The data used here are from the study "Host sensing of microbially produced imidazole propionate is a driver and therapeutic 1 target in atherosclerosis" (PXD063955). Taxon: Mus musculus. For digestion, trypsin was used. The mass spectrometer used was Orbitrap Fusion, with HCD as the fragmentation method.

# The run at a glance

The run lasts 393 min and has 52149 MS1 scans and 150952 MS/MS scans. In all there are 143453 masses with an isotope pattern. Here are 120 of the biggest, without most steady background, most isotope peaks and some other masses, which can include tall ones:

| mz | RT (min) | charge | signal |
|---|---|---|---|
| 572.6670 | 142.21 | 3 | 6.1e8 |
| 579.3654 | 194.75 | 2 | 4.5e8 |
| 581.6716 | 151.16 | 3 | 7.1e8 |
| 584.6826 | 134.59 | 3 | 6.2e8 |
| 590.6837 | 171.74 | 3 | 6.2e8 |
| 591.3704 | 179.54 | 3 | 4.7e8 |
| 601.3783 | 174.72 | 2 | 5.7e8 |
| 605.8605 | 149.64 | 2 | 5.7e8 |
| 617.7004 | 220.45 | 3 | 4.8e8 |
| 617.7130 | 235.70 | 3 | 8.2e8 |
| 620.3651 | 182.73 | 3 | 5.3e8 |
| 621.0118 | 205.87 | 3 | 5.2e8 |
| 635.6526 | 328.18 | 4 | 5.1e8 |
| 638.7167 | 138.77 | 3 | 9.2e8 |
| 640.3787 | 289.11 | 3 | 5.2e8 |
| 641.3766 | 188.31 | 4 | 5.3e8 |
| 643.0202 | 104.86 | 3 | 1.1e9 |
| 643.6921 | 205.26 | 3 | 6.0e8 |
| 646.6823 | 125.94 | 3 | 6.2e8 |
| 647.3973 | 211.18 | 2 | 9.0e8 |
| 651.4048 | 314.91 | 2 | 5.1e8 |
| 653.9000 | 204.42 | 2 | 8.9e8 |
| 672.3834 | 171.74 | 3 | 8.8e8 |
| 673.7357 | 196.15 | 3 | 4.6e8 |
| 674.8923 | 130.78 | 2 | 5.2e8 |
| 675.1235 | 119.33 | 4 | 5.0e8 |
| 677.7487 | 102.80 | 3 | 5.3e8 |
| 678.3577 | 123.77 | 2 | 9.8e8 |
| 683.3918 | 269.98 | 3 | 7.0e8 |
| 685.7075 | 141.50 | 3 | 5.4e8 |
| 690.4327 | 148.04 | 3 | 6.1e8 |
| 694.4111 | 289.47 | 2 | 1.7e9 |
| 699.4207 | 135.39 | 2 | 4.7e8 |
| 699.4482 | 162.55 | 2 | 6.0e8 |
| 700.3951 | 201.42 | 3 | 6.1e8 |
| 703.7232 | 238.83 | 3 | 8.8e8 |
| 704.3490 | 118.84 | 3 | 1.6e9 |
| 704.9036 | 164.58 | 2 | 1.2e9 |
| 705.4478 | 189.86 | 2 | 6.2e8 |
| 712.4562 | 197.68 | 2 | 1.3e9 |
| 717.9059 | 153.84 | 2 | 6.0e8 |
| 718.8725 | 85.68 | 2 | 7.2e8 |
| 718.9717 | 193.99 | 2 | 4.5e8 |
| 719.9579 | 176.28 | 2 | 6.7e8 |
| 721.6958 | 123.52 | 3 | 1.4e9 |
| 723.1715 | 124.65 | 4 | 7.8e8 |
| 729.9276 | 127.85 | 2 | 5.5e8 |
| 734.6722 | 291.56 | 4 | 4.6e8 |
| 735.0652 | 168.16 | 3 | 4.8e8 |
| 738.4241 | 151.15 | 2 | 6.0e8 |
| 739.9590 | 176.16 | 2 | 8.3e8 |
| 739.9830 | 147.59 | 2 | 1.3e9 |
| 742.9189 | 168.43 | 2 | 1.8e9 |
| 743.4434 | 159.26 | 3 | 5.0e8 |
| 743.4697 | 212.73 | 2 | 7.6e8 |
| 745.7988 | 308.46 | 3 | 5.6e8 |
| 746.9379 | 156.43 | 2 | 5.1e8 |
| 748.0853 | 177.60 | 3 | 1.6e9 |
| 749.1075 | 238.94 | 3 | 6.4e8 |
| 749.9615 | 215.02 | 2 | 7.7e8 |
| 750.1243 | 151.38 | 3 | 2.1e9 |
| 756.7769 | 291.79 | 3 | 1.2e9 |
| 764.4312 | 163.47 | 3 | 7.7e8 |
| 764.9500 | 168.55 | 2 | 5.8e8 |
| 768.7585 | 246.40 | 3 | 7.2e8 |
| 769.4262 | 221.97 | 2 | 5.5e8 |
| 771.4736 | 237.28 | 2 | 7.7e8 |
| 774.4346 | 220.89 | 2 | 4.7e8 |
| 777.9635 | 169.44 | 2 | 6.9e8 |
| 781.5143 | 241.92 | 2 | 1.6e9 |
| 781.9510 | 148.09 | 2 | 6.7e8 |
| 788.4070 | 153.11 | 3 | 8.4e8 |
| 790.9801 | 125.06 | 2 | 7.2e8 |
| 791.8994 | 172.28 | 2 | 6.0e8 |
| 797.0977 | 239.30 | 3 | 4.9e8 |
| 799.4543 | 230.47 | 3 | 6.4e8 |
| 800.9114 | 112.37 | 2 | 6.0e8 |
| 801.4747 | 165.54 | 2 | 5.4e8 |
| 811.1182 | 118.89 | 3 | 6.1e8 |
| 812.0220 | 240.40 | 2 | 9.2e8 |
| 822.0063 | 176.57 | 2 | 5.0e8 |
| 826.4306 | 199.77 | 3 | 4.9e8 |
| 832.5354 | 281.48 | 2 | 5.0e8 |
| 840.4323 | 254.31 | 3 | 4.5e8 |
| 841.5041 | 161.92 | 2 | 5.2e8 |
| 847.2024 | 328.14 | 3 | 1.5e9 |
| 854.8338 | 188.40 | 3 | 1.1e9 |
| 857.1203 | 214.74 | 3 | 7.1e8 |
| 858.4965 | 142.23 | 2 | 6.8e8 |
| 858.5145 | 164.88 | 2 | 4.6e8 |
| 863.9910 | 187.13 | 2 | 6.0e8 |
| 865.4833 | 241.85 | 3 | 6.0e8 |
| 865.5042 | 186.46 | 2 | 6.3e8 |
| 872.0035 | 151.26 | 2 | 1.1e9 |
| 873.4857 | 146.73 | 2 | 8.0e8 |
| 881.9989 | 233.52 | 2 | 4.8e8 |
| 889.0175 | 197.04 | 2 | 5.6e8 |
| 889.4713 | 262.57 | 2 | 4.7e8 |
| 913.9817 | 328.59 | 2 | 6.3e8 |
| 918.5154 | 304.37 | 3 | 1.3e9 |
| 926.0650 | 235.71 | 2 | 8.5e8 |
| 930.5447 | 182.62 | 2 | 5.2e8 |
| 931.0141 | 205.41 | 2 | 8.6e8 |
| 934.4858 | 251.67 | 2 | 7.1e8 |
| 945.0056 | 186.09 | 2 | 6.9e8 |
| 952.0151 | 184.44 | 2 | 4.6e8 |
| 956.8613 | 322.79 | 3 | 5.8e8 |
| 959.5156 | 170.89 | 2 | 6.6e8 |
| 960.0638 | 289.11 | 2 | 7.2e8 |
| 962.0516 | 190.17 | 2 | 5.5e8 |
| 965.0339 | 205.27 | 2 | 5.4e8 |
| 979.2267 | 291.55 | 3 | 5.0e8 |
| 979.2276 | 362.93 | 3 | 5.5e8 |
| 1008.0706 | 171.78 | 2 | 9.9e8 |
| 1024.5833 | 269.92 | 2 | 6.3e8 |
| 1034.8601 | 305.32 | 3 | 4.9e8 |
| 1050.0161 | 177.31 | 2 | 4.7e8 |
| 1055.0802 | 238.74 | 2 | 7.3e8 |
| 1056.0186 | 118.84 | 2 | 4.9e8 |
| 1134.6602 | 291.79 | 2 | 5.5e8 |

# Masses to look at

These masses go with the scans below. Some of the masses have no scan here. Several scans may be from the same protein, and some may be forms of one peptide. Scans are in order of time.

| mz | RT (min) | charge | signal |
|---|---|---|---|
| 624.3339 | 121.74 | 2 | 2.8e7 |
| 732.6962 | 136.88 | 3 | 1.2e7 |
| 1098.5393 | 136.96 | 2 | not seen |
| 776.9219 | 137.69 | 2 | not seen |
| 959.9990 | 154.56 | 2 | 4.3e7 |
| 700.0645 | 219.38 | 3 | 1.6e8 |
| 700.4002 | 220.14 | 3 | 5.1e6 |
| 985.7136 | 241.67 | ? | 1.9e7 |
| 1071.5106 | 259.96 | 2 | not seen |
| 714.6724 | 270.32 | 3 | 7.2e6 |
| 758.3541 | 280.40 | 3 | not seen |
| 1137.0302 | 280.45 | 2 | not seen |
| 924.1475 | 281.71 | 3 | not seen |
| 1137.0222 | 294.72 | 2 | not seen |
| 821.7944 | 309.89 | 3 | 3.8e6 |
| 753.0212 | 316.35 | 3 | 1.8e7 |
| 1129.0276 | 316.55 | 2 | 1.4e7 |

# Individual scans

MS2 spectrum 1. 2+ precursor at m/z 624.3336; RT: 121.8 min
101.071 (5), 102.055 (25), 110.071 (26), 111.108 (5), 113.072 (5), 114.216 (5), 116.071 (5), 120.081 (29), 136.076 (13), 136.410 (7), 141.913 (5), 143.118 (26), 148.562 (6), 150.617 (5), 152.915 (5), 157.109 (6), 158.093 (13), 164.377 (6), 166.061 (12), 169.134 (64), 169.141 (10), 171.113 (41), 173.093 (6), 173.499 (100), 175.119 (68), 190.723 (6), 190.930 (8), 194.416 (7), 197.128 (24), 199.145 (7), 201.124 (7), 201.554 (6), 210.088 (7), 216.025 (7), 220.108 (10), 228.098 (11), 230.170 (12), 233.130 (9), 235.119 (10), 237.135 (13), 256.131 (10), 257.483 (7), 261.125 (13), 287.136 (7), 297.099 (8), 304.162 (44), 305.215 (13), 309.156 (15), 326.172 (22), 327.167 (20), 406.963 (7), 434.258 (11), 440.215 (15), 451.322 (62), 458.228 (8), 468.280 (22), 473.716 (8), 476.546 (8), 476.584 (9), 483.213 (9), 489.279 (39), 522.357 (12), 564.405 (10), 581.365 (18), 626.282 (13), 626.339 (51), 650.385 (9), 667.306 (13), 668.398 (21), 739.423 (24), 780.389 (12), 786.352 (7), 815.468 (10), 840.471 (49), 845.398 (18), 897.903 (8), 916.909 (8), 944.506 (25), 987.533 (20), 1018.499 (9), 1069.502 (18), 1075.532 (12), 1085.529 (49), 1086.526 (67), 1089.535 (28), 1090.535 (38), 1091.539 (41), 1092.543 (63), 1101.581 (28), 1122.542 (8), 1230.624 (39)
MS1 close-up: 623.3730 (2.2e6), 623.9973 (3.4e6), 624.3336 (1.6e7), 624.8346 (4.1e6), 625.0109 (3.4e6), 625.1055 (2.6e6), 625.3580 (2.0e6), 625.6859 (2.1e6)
Interpretation: [+304.2071]-YISFEER (very strong)
Identified fragments: 102.055 -> E immonium; 120.081 -> F immonium; 136.076 -> Y immonium; 157.109 -> y1-H2O; 158.093 -> y1-NH3; 175.119 -> y1; 287.136 -> y2-NH3; 304.162 -> y2; 305.215 -> tag ion; 468.280 -> b1; 581.365 -> b2; 650.385 -> b3-H2O; 667.306 -> y5; 668.398 -> b3; 780.389 -> y6; 815.468 -> b4; 944.506 -> b5

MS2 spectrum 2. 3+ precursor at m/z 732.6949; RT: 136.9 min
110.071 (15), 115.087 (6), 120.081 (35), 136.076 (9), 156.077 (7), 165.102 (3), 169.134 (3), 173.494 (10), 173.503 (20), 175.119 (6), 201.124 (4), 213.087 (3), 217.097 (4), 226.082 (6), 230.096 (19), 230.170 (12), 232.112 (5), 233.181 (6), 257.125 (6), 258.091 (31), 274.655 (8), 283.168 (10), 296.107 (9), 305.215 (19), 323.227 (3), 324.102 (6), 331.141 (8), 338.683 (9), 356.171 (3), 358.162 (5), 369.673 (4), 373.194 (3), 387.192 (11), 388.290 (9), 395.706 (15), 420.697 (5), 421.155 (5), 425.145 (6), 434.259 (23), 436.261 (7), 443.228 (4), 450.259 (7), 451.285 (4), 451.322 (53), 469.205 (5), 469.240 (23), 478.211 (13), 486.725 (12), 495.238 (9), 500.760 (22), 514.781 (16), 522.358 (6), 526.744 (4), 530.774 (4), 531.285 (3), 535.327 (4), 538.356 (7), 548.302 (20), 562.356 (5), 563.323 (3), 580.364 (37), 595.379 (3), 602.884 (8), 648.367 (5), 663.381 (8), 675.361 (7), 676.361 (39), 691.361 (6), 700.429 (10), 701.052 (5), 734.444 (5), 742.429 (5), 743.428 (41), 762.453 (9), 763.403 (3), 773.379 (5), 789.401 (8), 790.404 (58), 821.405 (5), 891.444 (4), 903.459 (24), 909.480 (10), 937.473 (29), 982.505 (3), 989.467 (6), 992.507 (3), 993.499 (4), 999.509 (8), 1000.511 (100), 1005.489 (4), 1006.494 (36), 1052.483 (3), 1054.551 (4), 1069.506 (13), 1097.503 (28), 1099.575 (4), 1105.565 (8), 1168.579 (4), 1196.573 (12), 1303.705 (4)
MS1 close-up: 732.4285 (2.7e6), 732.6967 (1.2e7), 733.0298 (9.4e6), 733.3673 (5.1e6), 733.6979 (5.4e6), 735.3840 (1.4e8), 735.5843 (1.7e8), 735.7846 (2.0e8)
Interpretation: [+304.2071]-ENQNFC[+57.0215]VPC[+57.0215]YEK[+304.2071] (very strong)
Identified fragments: 120.081 -> F immonium; 136.076 -> Y immonium; 230.096 -> int PC[+57.0215]-CO; 258.091 -> int PC[+57.0215]; 296.107 -> int C[+57.0215]Y-CO; 305.215 -> tag ion; 324.102 -> int C[+57.0215]Y; 421.155 -> int PC[+57.0215]Y; 434.259 -> b1; 443.228 -> y4-H2O^2; 451.322 -> y1; 500.760 -> y5^2; 548.302 -> b2; 562.356 -> y2-H2O; 580.364 -> y2; 648.367 -> a3; 676.361 -> b3; 743.428 -> y3; 773.379 -> b4-NH3; 790.404 -> b4; 903.459 -> y4; 909.480 -> a5; 937.473 -> b5; 982.505 -> y5-H2O; 1000.511 -> y5; 1069.506 -> a6; 1097.503 -> b6; 1099.575 -> y6; 1168.579 -> a7; 1196.573 -> b7

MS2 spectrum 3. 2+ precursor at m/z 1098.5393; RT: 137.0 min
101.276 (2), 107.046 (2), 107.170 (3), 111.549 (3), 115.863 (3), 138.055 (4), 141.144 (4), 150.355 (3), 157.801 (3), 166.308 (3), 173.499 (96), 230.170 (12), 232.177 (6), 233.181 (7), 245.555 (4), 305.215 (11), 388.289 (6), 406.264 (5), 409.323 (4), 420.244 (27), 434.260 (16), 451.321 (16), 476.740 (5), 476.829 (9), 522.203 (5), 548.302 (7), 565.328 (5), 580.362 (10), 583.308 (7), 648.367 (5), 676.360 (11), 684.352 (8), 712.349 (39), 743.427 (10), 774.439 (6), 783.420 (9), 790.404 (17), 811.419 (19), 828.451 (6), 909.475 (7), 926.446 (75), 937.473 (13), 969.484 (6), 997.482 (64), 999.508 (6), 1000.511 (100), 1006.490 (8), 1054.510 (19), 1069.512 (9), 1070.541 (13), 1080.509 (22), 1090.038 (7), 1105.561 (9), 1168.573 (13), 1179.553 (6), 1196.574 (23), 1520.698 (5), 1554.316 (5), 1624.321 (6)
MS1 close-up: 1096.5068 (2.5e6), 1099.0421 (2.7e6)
The same neutral mass as scan 2, in a different charge state and at about the same time. Shared peaks include scan 2's b3, b4, b5, b7, y1, y2, y3 and y5.
Interpretation: [+304.2071]-ENQNFC[+57.0215]VPC[+57.0215]YEK[+304.2071] (very strong)
Identified fragments: 305.215 -> tag ion; 406.264 -> a1; 434.260 -> b1; 451.321 -> y1; 548.302 -> b2; 580.362 -> y2; 648.367 -> a3; 676.360 -> b3; 743.427 -> y3; 790.404 -> b4; 909.475 -> a5; 937.473 -> b5; 1000.511 -> y5; 1090.038 -> p-NH3^2; 1168.573 -> a7; 1179.553 -> b7-NH3; 1196.574 -> b7

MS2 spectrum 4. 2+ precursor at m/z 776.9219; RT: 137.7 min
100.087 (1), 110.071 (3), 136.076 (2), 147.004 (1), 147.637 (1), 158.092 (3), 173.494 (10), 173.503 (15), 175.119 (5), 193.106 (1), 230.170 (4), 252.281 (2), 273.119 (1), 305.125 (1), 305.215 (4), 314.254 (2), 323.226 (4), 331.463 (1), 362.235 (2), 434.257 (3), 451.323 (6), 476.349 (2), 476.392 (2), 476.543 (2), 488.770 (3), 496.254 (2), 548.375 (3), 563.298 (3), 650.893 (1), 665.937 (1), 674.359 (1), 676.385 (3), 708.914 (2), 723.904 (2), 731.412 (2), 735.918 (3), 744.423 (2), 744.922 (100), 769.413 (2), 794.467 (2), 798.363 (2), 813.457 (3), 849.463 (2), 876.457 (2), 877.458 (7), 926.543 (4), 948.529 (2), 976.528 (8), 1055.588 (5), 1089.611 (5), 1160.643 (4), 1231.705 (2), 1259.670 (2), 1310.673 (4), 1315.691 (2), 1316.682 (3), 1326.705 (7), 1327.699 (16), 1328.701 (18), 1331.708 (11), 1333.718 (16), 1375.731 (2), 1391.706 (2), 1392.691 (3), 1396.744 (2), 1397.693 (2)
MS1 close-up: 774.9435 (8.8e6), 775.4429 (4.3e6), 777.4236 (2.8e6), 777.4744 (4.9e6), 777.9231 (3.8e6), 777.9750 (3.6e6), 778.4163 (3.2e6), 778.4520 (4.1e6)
Interpretation: [+304.2071]-EELSNVLAAM[+15.9949]R (strong)
Identified fragments: 158.092 -> y1-NH3; 175.119 -> y1; 305.125 -> y2-NH3; 305.215 -> tag ion; 434.257 -> b1; 563.298 -> b2; 676.385 -> b3; 744.922 -> p-CH4SO^2; 813.457 -> y8-CH4SO; 849.463 -> a5; 877.458 -> b5; 926.543 -> y9-CH4SO; 948.529 -> a6; 976.528 -> b6; 1055.588 -> y10-CH4SO; 1089.611 -> b7; 1160.643 -> b8

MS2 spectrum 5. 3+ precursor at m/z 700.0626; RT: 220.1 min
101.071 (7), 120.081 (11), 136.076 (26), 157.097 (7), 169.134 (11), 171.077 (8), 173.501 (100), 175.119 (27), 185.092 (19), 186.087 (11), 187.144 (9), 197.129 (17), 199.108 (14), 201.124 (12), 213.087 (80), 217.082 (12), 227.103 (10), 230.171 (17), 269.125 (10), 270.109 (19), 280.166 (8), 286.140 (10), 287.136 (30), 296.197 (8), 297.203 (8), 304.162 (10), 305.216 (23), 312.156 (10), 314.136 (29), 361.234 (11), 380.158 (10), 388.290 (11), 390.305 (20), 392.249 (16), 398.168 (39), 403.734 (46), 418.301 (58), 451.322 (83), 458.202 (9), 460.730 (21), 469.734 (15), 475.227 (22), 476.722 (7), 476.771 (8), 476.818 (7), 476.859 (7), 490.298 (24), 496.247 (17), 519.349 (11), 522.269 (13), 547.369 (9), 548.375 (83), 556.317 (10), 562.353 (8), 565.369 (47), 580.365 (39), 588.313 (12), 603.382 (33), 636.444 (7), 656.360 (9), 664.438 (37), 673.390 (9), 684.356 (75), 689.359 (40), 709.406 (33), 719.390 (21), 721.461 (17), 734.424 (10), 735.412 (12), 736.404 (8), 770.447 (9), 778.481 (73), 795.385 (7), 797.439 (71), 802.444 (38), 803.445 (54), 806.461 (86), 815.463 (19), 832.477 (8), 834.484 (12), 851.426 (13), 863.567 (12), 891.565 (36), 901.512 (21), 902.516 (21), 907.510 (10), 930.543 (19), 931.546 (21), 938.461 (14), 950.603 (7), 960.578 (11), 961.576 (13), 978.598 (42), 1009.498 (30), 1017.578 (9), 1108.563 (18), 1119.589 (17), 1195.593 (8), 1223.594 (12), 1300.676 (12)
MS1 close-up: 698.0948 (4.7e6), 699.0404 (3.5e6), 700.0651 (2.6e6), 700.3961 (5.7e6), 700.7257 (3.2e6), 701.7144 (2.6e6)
Interpretation: [+304.2071]-ITGC[+57.0215]DSAVDLTLPK[+304.2071] (very strong)
Identified fragments: 305.216 -> tag ion; 390.305 -> a1; 418.301 -> b1; 451.322 -> y1; 519.349 -> b2; 548.375 -> y2; 673.390 -> y10-NH3^2; 736.404 -> b4; 851.426 -> b5; 938.461 -> b6; 1009.498 -> b7; 1108.563 -> b8; 1195.593 -> a9; 1223.594 -> b9
Likely also present: [+304.2071]-IFVGGLSPDTPEEK[+304.2071], 3+, precursor 699.73. Ions: 565.369 -> b2; 580.365 -> y2; 664.438 -> b3; 709.406 -> y3; 721.461 -> b4; 778.481 -> b5; 806.461 -> y4; 891.565 -> b6; 907.510 -> y5; 978.598 -> b7; 1119.589 -> y7

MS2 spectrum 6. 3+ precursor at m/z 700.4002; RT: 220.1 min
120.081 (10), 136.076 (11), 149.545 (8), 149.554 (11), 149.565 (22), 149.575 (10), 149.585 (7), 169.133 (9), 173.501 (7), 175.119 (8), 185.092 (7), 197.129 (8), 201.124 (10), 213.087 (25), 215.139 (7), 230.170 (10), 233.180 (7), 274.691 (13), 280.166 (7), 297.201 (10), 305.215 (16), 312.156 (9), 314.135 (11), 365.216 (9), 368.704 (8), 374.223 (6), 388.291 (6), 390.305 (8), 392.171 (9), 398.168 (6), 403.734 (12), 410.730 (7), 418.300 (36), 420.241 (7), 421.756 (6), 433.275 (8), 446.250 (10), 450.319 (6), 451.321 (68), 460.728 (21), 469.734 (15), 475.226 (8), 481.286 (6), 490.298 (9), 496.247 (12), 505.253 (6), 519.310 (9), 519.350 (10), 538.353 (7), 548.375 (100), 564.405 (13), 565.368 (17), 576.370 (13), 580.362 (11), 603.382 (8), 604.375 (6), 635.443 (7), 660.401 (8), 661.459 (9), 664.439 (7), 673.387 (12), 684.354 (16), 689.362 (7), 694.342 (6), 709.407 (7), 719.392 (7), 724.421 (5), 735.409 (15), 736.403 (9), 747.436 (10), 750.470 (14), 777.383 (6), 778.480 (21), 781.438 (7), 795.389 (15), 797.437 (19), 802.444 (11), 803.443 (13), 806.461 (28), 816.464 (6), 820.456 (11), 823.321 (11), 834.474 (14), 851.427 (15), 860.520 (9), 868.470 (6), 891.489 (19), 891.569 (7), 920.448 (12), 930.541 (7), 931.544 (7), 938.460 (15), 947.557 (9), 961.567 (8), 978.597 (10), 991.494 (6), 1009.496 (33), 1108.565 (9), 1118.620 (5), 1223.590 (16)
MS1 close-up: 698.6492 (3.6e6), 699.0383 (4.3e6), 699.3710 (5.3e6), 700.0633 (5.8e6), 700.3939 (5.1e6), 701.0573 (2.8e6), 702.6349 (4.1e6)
Interpretation: [+304.2071]-ITGC[+57.0215]DSAVDLTLPK[+304.2071] with an M+1 precursor (very strong)
Identified fragments: 274.691 -> y2^2; 305.215 -> tag ion; 390.305 -> a1; 418.300 -> b1; 451.321 -> y1; 519.350 -> b2; 548.375 -> y2; 576.370 -> b3; 661.459 -> y3; 673.387 -> y10-NH3^2; 736.403 -> b4; 851.427 -> b5; 920.448 -> b6-H2O; 938.460 -> b6; 991.494 -> b7-H2O; 1009.496 -> b7; 1108.565 -> b8; 1223.590 -> b9

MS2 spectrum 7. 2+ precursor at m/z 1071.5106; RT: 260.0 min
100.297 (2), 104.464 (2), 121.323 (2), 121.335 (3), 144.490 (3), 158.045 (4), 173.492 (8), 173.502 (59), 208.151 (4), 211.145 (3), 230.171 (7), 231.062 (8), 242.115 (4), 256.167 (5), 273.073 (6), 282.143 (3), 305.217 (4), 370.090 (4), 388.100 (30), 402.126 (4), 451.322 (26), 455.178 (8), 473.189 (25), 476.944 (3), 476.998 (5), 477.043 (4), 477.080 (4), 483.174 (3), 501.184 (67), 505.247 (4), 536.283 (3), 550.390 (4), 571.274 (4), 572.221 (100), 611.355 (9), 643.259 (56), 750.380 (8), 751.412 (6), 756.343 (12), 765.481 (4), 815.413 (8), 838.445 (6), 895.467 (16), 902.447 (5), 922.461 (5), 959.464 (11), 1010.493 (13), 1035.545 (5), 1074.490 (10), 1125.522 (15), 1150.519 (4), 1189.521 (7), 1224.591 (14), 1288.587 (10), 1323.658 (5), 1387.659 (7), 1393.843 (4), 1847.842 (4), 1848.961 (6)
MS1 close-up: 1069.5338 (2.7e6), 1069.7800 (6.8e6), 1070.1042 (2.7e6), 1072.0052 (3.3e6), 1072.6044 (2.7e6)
Interpretation: [+42.0106]-DDDIAALVVDNGSGM[+15.9949]C[+57.0215]K[+304.2071] (very strong)
Identified fragments: 158.045 -> b1; 231.062 -> int DD; 256.167 -> int IAA; 273.073 -> b2; 305.217 -> tag ion; 370.090 -> b3-H2O; 388.100 -> b3; 451.322 -> y1; 473.189 -> a4; 483.174 -> b4-H2O; 501.184 -> b4; 572.221 -> b5; 611.355 -> y2; 643.259 -> b6; 750.380 -> y11^2; 751.412 -> y4-CH4SO; 756.343 -> b7; 815.413 -> y4; 838.445 -> y5-CH4SO; 895.467 -> y6-CH4SO; 902.447 -> y5; 959.464 -> y6

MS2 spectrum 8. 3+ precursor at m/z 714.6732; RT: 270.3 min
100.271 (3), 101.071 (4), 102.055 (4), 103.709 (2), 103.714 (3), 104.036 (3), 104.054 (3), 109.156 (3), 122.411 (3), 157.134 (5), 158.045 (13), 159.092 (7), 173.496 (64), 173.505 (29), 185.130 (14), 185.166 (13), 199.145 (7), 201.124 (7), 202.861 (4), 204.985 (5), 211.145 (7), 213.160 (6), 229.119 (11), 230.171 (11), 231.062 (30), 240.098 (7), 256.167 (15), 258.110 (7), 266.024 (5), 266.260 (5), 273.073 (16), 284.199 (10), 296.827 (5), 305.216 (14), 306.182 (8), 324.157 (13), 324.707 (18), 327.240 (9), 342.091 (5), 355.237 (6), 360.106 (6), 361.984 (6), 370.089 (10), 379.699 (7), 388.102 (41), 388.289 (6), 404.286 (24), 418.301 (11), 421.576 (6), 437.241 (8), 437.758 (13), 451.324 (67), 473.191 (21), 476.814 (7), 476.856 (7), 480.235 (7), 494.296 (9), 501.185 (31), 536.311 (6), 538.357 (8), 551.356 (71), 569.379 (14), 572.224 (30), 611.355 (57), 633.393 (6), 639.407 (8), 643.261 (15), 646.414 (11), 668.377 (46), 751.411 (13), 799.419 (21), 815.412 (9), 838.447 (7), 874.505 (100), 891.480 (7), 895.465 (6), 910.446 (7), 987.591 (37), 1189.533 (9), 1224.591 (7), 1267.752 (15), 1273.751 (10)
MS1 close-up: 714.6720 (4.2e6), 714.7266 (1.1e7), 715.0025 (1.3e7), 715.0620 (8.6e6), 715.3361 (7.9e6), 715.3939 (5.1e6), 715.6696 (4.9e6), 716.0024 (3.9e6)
Same neutral mass as scan 7, in a different charge state, but 10 min later. Shared peaks include scan 7's b2, b3, b4, b5, b6, y1, y2 and y4.
Interpretation: [+42.0106]-DDDIAALVVDNGSGM[+15.9949]C[+57.0215]K[+304.2071] (very strong)
Identified fragments: 104.054 -> M immonium; 158.045 -> b1; 256.167 -> int IAA; 273.073 -> b2; 284.199 -> int ALV; 305.216 -> tag ion; 306.182 -> y2^2; 355.237 -> int AALV; 360.106 -> a3; 370.089 -> b3-H2O; 379.699 -> y3^2; 388.102 -> b3; 451.324 -> y1; 473.191 -> a4; 480.235 -> y6^2; 501.185 -> b4; 572.224 -> b5; 611.355 -> y2; 643.261 -> b6; 751.411 -> y4-CH4SO; 815.412 -> y4; 838.447 -> y5-CH4SO; 895.465 -> y6-CH4SO

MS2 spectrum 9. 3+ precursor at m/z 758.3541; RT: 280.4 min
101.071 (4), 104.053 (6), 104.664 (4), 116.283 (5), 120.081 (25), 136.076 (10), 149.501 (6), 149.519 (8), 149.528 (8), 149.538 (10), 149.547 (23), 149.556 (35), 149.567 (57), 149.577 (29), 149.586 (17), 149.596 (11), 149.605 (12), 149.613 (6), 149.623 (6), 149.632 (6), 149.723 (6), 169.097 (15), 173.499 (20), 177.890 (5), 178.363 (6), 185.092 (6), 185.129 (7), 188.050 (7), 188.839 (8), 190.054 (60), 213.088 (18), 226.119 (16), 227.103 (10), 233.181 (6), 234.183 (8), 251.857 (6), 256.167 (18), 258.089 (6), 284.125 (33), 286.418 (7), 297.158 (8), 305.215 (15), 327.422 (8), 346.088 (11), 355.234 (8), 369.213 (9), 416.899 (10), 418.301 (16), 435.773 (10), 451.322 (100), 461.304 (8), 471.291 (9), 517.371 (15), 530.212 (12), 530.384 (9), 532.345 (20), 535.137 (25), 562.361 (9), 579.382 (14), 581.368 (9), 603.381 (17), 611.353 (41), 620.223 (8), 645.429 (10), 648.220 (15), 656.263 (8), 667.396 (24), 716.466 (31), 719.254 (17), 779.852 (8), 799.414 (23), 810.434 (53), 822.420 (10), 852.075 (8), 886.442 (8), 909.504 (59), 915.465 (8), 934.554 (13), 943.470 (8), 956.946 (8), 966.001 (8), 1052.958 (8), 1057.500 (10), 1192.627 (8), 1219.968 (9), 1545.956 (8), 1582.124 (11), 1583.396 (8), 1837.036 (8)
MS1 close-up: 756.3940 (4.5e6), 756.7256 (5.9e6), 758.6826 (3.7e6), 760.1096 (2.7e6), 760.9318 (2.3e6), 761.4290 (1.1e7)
Interpretation: [+42.0106]-M[+15.9949]DDDIAALVVDNGSGMC[+57.0215]K[+304.2071] (very strong)
Identified fragments: 104.053 -> M immonium; 190.054 -> b1; 256.167 -> int IAA; 305.215 -> tag ion; 346.088 -> int DDD; 355.234 -> int AALV; 451.322 -> y1; 535.137 -> b4; 611.353 -> y2; 620.223 -> a5; 648.220 -> b5; 719.254 -> b6; 799.414 -> y4; 886.442 -> y5; 943.470 -> y6; 1057.500 -> y7

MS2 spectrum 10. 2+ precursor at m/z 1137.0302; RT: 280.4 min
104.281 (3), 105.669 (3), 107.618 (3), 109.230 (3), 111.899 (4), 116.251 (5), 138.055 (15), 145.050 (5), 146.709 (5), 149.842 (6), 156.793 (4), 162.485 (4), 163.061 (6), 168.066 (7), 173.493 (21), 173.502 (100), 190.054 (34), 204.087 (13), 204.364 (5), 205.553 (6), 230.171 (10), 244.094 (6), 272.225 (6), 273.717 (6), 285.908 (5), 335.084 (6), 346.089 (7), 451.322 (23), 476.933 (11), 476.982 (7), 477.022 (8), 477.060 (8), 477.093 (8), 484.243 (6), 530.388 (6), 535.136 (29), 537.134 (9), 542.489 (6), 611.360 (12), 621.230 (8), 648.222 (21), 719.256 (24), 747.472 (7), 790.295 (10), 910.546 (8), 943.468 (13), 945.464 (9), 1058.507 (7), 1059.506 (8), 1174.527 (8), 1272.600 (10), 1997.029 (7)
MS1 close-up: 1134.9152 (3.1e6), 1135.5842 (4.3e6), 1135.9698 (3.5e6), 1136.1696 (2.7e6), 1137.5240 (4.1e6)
Same neutral mass as scan 9, at another charge and at about the same time. Recurring here: that scan's b1, b4, b5, b6, y1 and y6.
Interpretation: [+42.0106]-M[+15.9949]DDDIAALVVDNGSGMC[+57.0215]K[+304.2071] (strong)
Identified fragments: 190.054 -> b1; 346.089 -> int DDD; 451.322 -> y1; 535.136 -> b4; 648.222 -> b5; 719.256 -> b6; 790.295 -> b7; 943.468 -> y6

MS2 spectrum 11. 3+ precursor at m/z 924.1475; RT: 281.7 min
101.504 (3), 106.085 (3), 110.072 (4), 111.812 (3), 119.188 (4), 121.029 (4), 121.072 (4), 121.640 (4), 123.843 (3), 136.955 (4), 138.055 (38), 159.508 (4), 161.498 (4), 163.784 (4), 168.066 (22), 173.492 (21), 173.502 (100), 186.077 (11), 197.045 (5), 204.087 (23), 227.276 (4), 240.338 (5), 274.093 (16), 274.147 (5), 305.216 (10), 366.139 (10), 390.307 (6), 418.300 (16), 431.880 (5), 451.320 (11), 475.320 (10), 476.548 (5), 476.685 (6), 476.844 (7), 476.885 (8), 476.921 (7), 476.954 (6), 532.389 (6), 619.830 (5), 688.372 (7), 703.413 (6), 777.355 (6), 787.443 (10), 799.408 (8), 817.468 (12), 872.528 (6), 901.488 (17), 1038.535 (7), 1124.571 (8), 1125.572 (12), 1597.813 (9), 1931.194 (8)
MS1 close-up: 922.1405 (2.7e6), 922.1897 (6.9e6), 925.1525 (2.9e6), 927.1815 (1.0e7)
Interpretation: [+304.2071]-LGPMNLQDPFDLSHNVAANVTGR (very strong)
Identified fragments: 110.072 -> H immonium; 305.216 -> tag ion; 390.307 -> a1; 418.300 -> b1; 475.320 -> b2; 619.830 -> y12^2; 688.372 -> y7; 703.413 -> b4; 787.443 -> y8; 799.408 -> y15^2; 817.468 -> b5; 901.488 -> y9; 1038.535 -> y10; 1125.572 -> y11; 1597.813 -> y15

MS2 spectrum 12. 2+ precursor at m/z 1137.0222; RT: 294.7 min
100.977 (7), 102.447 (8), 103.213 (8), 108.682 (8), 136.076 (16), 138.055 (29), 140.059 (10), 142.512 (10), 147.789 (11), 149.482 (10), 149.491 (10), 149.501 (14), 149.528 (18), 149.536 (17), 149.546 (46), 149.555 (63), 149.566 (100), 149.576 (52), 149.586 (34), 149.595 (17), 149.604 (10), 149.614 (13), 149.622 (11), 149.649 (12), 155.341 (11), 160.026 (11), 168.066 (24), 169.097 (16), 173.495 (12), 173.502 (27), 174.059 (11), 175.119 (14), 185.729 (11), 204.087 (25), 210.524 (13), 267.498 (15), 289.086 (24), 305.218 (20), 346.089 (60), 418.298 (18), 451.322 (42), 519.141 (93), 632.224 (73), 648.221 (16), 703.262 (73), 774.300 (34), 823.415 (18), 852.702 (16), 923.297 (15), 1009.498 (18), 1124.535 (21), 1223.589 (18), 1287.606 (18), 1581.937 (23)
Against scan 8, this peptide measures about 131.03 Da heavier. The peaks in common include that scan's y1. Moved by the same mass: scan 8's b1 to 289.086 (b2 here), b3 to 519.141 (b4 here), b4 to 632.224 (b5 here), b5 to 703.262 (b6 here), b6 to 774.300 (b7 here).
Interpretation: [+42.0106]-MDDDIAALVVDNGSGM[+15.9949]C[+57.0215]K[+304.2071] (strong)
Identified fragments: 174.059 -> b1; 289.086 -> b2; 305.218 -> tag ion; 346.089 -> int DDD; 451.322 -> y1; 519.141 -> b4; 632.224 -> b5; 703.262 -> b6; 774.300 -> b7; 1124.535 -> y8-CH4SO; 1287.606 -> y9

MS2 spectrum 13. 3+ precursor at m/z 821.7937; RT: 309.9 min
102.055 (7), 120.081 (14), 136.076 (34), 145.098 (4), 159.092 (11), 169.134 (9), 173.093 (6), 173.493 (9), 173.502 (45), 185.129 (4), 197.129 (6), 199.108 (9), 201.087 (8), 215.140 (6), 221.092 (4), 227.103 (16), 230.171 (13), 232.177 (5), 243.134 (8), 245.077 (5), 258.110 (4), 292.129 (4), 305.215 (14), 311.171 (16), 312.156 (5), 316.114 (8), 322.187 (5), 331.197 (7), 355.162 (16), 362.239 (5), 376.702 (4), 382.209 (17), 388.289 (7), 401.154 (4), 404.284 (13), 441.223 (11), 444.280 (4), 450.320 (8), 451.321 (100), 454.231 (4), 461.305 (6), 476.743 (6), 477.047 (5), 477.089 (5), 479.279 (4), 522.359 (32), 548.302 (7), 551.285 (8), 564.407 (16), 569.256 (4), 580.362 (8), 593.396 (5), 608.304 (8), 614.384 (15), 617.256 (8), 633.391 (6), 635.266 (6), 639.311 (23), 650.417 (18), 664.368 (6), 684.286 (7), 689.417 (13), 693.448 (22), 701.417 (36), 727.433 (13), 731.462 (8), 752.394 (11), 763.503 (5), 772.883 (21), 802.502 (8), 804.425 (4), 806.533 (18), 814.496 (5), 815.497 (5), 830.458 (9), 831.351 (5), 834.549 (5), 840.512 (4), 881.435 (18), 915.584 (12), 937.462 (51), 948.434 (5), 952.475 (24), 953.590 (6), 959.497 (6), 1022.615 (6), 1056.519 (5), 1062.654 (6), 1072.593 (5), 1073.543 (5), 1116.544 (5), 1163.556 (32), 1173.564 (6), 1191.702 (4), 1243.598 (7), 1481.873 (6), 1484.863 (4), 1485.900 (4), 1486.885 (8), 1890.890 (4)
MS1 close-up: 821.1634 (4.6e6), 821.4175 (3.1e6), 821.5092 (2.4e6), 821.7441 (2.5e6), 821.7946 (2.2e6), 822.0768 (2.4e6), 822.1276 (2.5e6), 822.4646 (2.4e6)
Interpretation: [+304.2071]-MDISADPEPVNALLEIK[+304.2071] (very strong)
Identified fragments: 102.055 -> E immonium; 305.215 -> tag ion; 311.171 -> int PVN; 382.209 -> int PVNA; 451.321 -> y1; 551.285 -> b2; 564.407 -> y2; 608.304 -> int PEPVNA; 664.368 -> b3; 693.448 -> y3; 804.425 -> b5-H2O; 806.533 -> y4; 937.462 -> b6; 1163.556 -> b8
Likely also present: [+304.2071]-GVIDLIFEK[+304.2071], 2+, precursor 821.51. Ions: 461.305 -> b2; 580.362 -> y2; 689.417 -> b4; 727.433 -> y3; 802.502 -> b5; 840.512 -> y4; 915.584 -> b6; 1062.654 -> b7; 1191.702 -> b8

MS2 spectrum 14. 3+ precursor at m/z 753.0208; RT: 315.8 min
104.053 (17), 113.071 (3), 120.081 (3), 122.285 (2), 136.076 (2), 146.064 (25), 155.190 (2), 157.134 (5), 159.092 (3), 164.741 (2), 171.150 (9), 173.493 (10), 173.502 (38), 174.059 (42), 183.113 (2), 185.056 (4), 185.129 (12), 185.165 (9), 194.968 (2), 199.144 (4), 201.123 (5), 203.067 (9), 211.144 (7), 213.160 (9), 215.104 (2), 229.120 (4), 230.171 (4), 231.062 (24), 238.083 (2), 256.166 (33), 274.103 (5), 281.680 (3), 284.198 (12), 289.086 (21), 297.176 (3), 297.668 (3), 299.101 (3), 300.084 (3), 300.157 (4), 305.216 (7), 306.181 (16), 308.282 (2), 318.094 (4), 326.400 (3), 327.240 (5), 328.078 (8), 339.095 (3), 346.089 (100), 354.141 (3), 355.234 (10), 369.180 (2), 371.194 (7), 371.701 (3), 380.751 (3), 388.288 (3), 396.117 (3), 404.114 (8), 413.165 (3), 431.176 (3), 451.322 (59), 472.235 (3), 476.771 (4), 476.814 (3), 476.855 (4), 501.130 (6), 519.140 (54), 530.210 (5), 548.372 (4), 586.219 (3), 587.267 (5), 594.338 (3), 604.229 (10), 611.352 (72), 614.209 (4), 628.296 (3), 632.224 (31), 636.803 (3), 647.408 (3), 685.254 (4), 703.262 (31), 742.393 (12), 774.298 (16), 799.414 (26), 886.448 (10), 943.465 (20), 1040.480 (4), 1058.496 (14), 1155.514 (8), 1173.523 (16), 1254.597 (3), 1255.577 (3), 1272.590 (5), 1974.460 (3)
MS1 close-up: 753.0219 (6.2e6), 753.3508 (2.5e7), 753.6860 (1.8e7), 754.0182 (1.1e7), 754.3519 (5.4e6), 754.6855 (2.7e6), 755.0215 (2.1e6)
Compared with scan 12, this peptide measures about 15.99 Da lighter. Recurring here: scan 12's b1, b2, b4, b5, b6, b7 and y1.
Interpretation: [+42.0106]-MDDDIAALVVDNGSGMC[+57.0215]K[+304.2071] (very strong)
Identified fragments: 104.053 -> M immonium; 146.064 -> a1; 157.134 -> int IA-CO; 171.150 -> int VV-CO; 174.059 -> b1; 185.129 -> int IA; 185.165 -> int LV-CO; 199.144 -> int VV; 201.123 -> int DI-CO; 203.067 -> int DD-CO; 213.160 -> int LV; 215.104 -> int VD; 229.120 -> int DI; 231.062 -> int DD; 256.166 -> int IAA; 284.198 -> int ALV; 289.086 -> b2; 297.668 -> y2-NH3^2; 300.157 -> int DIA; 305.216 -> tag ion; 306.181 -> y2^2; 346.089 -> int DDD; 355.234 -> int AALV; 371.194 -> int DIAA; 371.701 -> y3^2; 404.114 -> b3; 451.322 -> y1; 472.235 -> y6^2; 501.130 -> b4-H2O; 519.140 -> b4; 604.229 -> a5; 611.352 -> y2; 614.209 -> b5-H2O; 632.224 -> b5; 685.254 -> b6-H2O; 703.262 -> b6; 742.393 -> y3; 774.298 -> b7; 799.414 -> y4; 886.448 -> y5; 943.465 -> y6; 1040.480 -> y7-NH3; 1155.514 -> y8-NH3

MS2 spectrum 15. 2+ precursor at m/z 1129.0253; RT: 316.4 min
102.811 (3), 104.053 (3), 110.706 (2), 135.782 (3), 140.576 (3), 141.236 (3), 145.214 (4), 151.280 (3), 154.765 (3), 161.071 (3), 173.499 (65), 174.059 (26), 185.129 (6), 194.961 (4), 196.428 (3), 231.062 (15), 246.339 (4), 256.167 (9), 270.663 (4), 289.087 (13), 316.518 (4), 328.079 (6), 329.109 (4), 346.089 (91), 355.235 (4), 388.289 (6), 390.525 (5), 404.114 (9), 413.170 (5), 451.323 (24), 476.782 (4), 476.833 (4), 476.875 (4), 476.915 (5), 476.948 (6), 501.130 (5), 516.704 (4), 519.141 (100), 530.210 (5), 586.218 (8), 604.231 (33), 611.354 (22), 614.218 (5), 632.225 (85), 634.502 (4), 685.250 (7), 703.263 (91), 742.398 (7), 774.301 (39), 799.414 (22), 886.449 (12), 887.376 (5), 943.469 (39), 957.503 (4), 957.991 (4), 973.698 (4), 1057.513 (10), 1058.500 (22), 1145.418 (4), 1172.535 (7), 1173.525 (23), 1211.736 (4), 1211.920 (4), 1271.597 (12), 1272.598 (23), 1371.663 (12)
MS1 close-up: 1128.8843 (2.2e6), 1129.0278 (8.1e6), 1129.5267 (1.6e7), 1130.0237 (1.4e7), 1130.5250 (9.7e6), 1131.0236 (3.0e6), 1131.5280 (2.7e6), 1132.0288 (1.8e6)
Same neutral mass as scan 14, in a different charge state. Recurring here: scan 14's b6, b7, y1, y2, y3, y4, y5 and y6.
Interpretation: [+42.0106]-MDDDIAALVVDNGSGMC[+57.0215]K[+304.2071] (very strong)
Identified fragments: 104.053 -> M immonium; 174.059 -> b1; 185.129 -> int IA; 231.062 -> int DD; 256.167 -> int IAA; 289.087 -> b2; 346.089 -> int DDD; 355.235 -> int AALV; 404.114 -> b3; 451.323 -> y1; 501.130 -> b4-H2O; 519.141 -> b4; 604.231 -> a5; 611.354 -> y2; 614.218 -> b5-H2O; 632.225 -> b5; 685.250 -> b6-H2O; 703.263 -> b6; 742.398 -> y3; 774.301 -> b7; 799.414 -> y4; 886.449 -> y5; 887.376 -> b8; 943.469 -> y6; 1057.513 -> y7; 1172.535 -> y8; 1271.597 -> y9

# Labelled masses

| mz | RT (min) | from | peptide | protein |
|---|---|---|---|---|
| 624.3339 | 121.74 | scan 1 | [+304.2071]-YISFEER | Fhl2 |
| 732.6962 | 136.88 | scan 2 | [+304.2071]-ENQNFC[+57.0215]VPC[+57.0215]YEK[+304.2071] | Fhl2 |
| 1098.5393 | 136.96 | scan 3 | [+304.2071]-ENQNFC[+57.0215]VPC[+57.0215]YEK[+304.2071] | Fhl2 |
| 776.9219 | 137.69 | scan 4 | [+304.2071]-EELSNVLAAM[+15.9949]R | Rpl36 |
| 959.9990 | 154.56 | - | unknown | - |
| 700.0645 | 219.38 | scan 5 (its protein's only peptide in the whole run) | [+304.2071]-ITGC[+57.0215]DSAVDLTLPK[+304.2071] | Scfd2 (rests on one peptide) |
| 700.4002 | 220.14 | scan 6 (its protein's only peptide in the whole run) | [+304.2071]-ITGC[+57.0215]DSAVDLTLPK[+304.2071] with an M+1 precursor | Scfd2 (rests on one peptide) |
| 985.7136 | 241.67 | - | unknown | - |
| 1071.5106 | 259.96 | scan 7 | [+42.0106]-DDDIAALVVDNGSGM[+15.9949]C[+57.0215]K[+304.2071] | Actb |
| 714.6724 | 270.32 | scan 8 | [+42.0106]-DDDIAALVVDNGSGM[+15.9949]C[+57.0215]K[+304.2071] | Actb |
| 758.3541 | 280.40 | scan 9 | [+42.0106]-M[+15.9949]DDDIAALVVDNGSGMC[+57.0215]K[+304.2071] | Actb |
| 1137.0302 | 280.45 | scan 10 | [+42.0106]-M[+15.9949]DDDIAALVVDNGSGMC[+57.0215]K[+304.2071] | Actb |
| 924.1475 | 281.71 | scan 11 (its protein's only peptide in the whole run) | [+304.2071]-LGPMNLQDPFDLSHNVAANVTGR | Tut1 (rests on one peptide) |
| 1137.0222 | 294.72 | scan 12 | [+42.0106]-MDDDIAALVVDNGSGM[+15.9949]C[+57.0215]K[+304.2071] | Actb |
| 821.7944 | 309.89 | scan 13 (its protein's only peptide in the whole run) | [+304.2071]-MDISADPEPVNALLEIK[+304.2071] | Dzip3 (rests on one peptide) |
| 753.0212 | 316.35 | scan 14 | [+42.0106]-MDDDIAALVVDNGSGMC[+57.0215]K[+304.2071] | Actb |
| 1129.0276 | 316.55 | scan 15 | [+42.0106]-MDDDIAALVVDNGSGMC[+57.0215]K[+304.2071] | Actb |

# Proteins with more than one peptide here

- Scans 1, 2 and 3: 2 peptides of Four and a half LIM domains protein 2 (Fhl2, O70433). These scans cover residues 145-156 and 236-242 of its 279 residues.
- Scans 7, 8, 9, 10, 12, 14 and 15: 2 peptides of Actin, cytoplasmic 1 (Actb, P60710). These scans cover residues 1-18 of its 375 residues.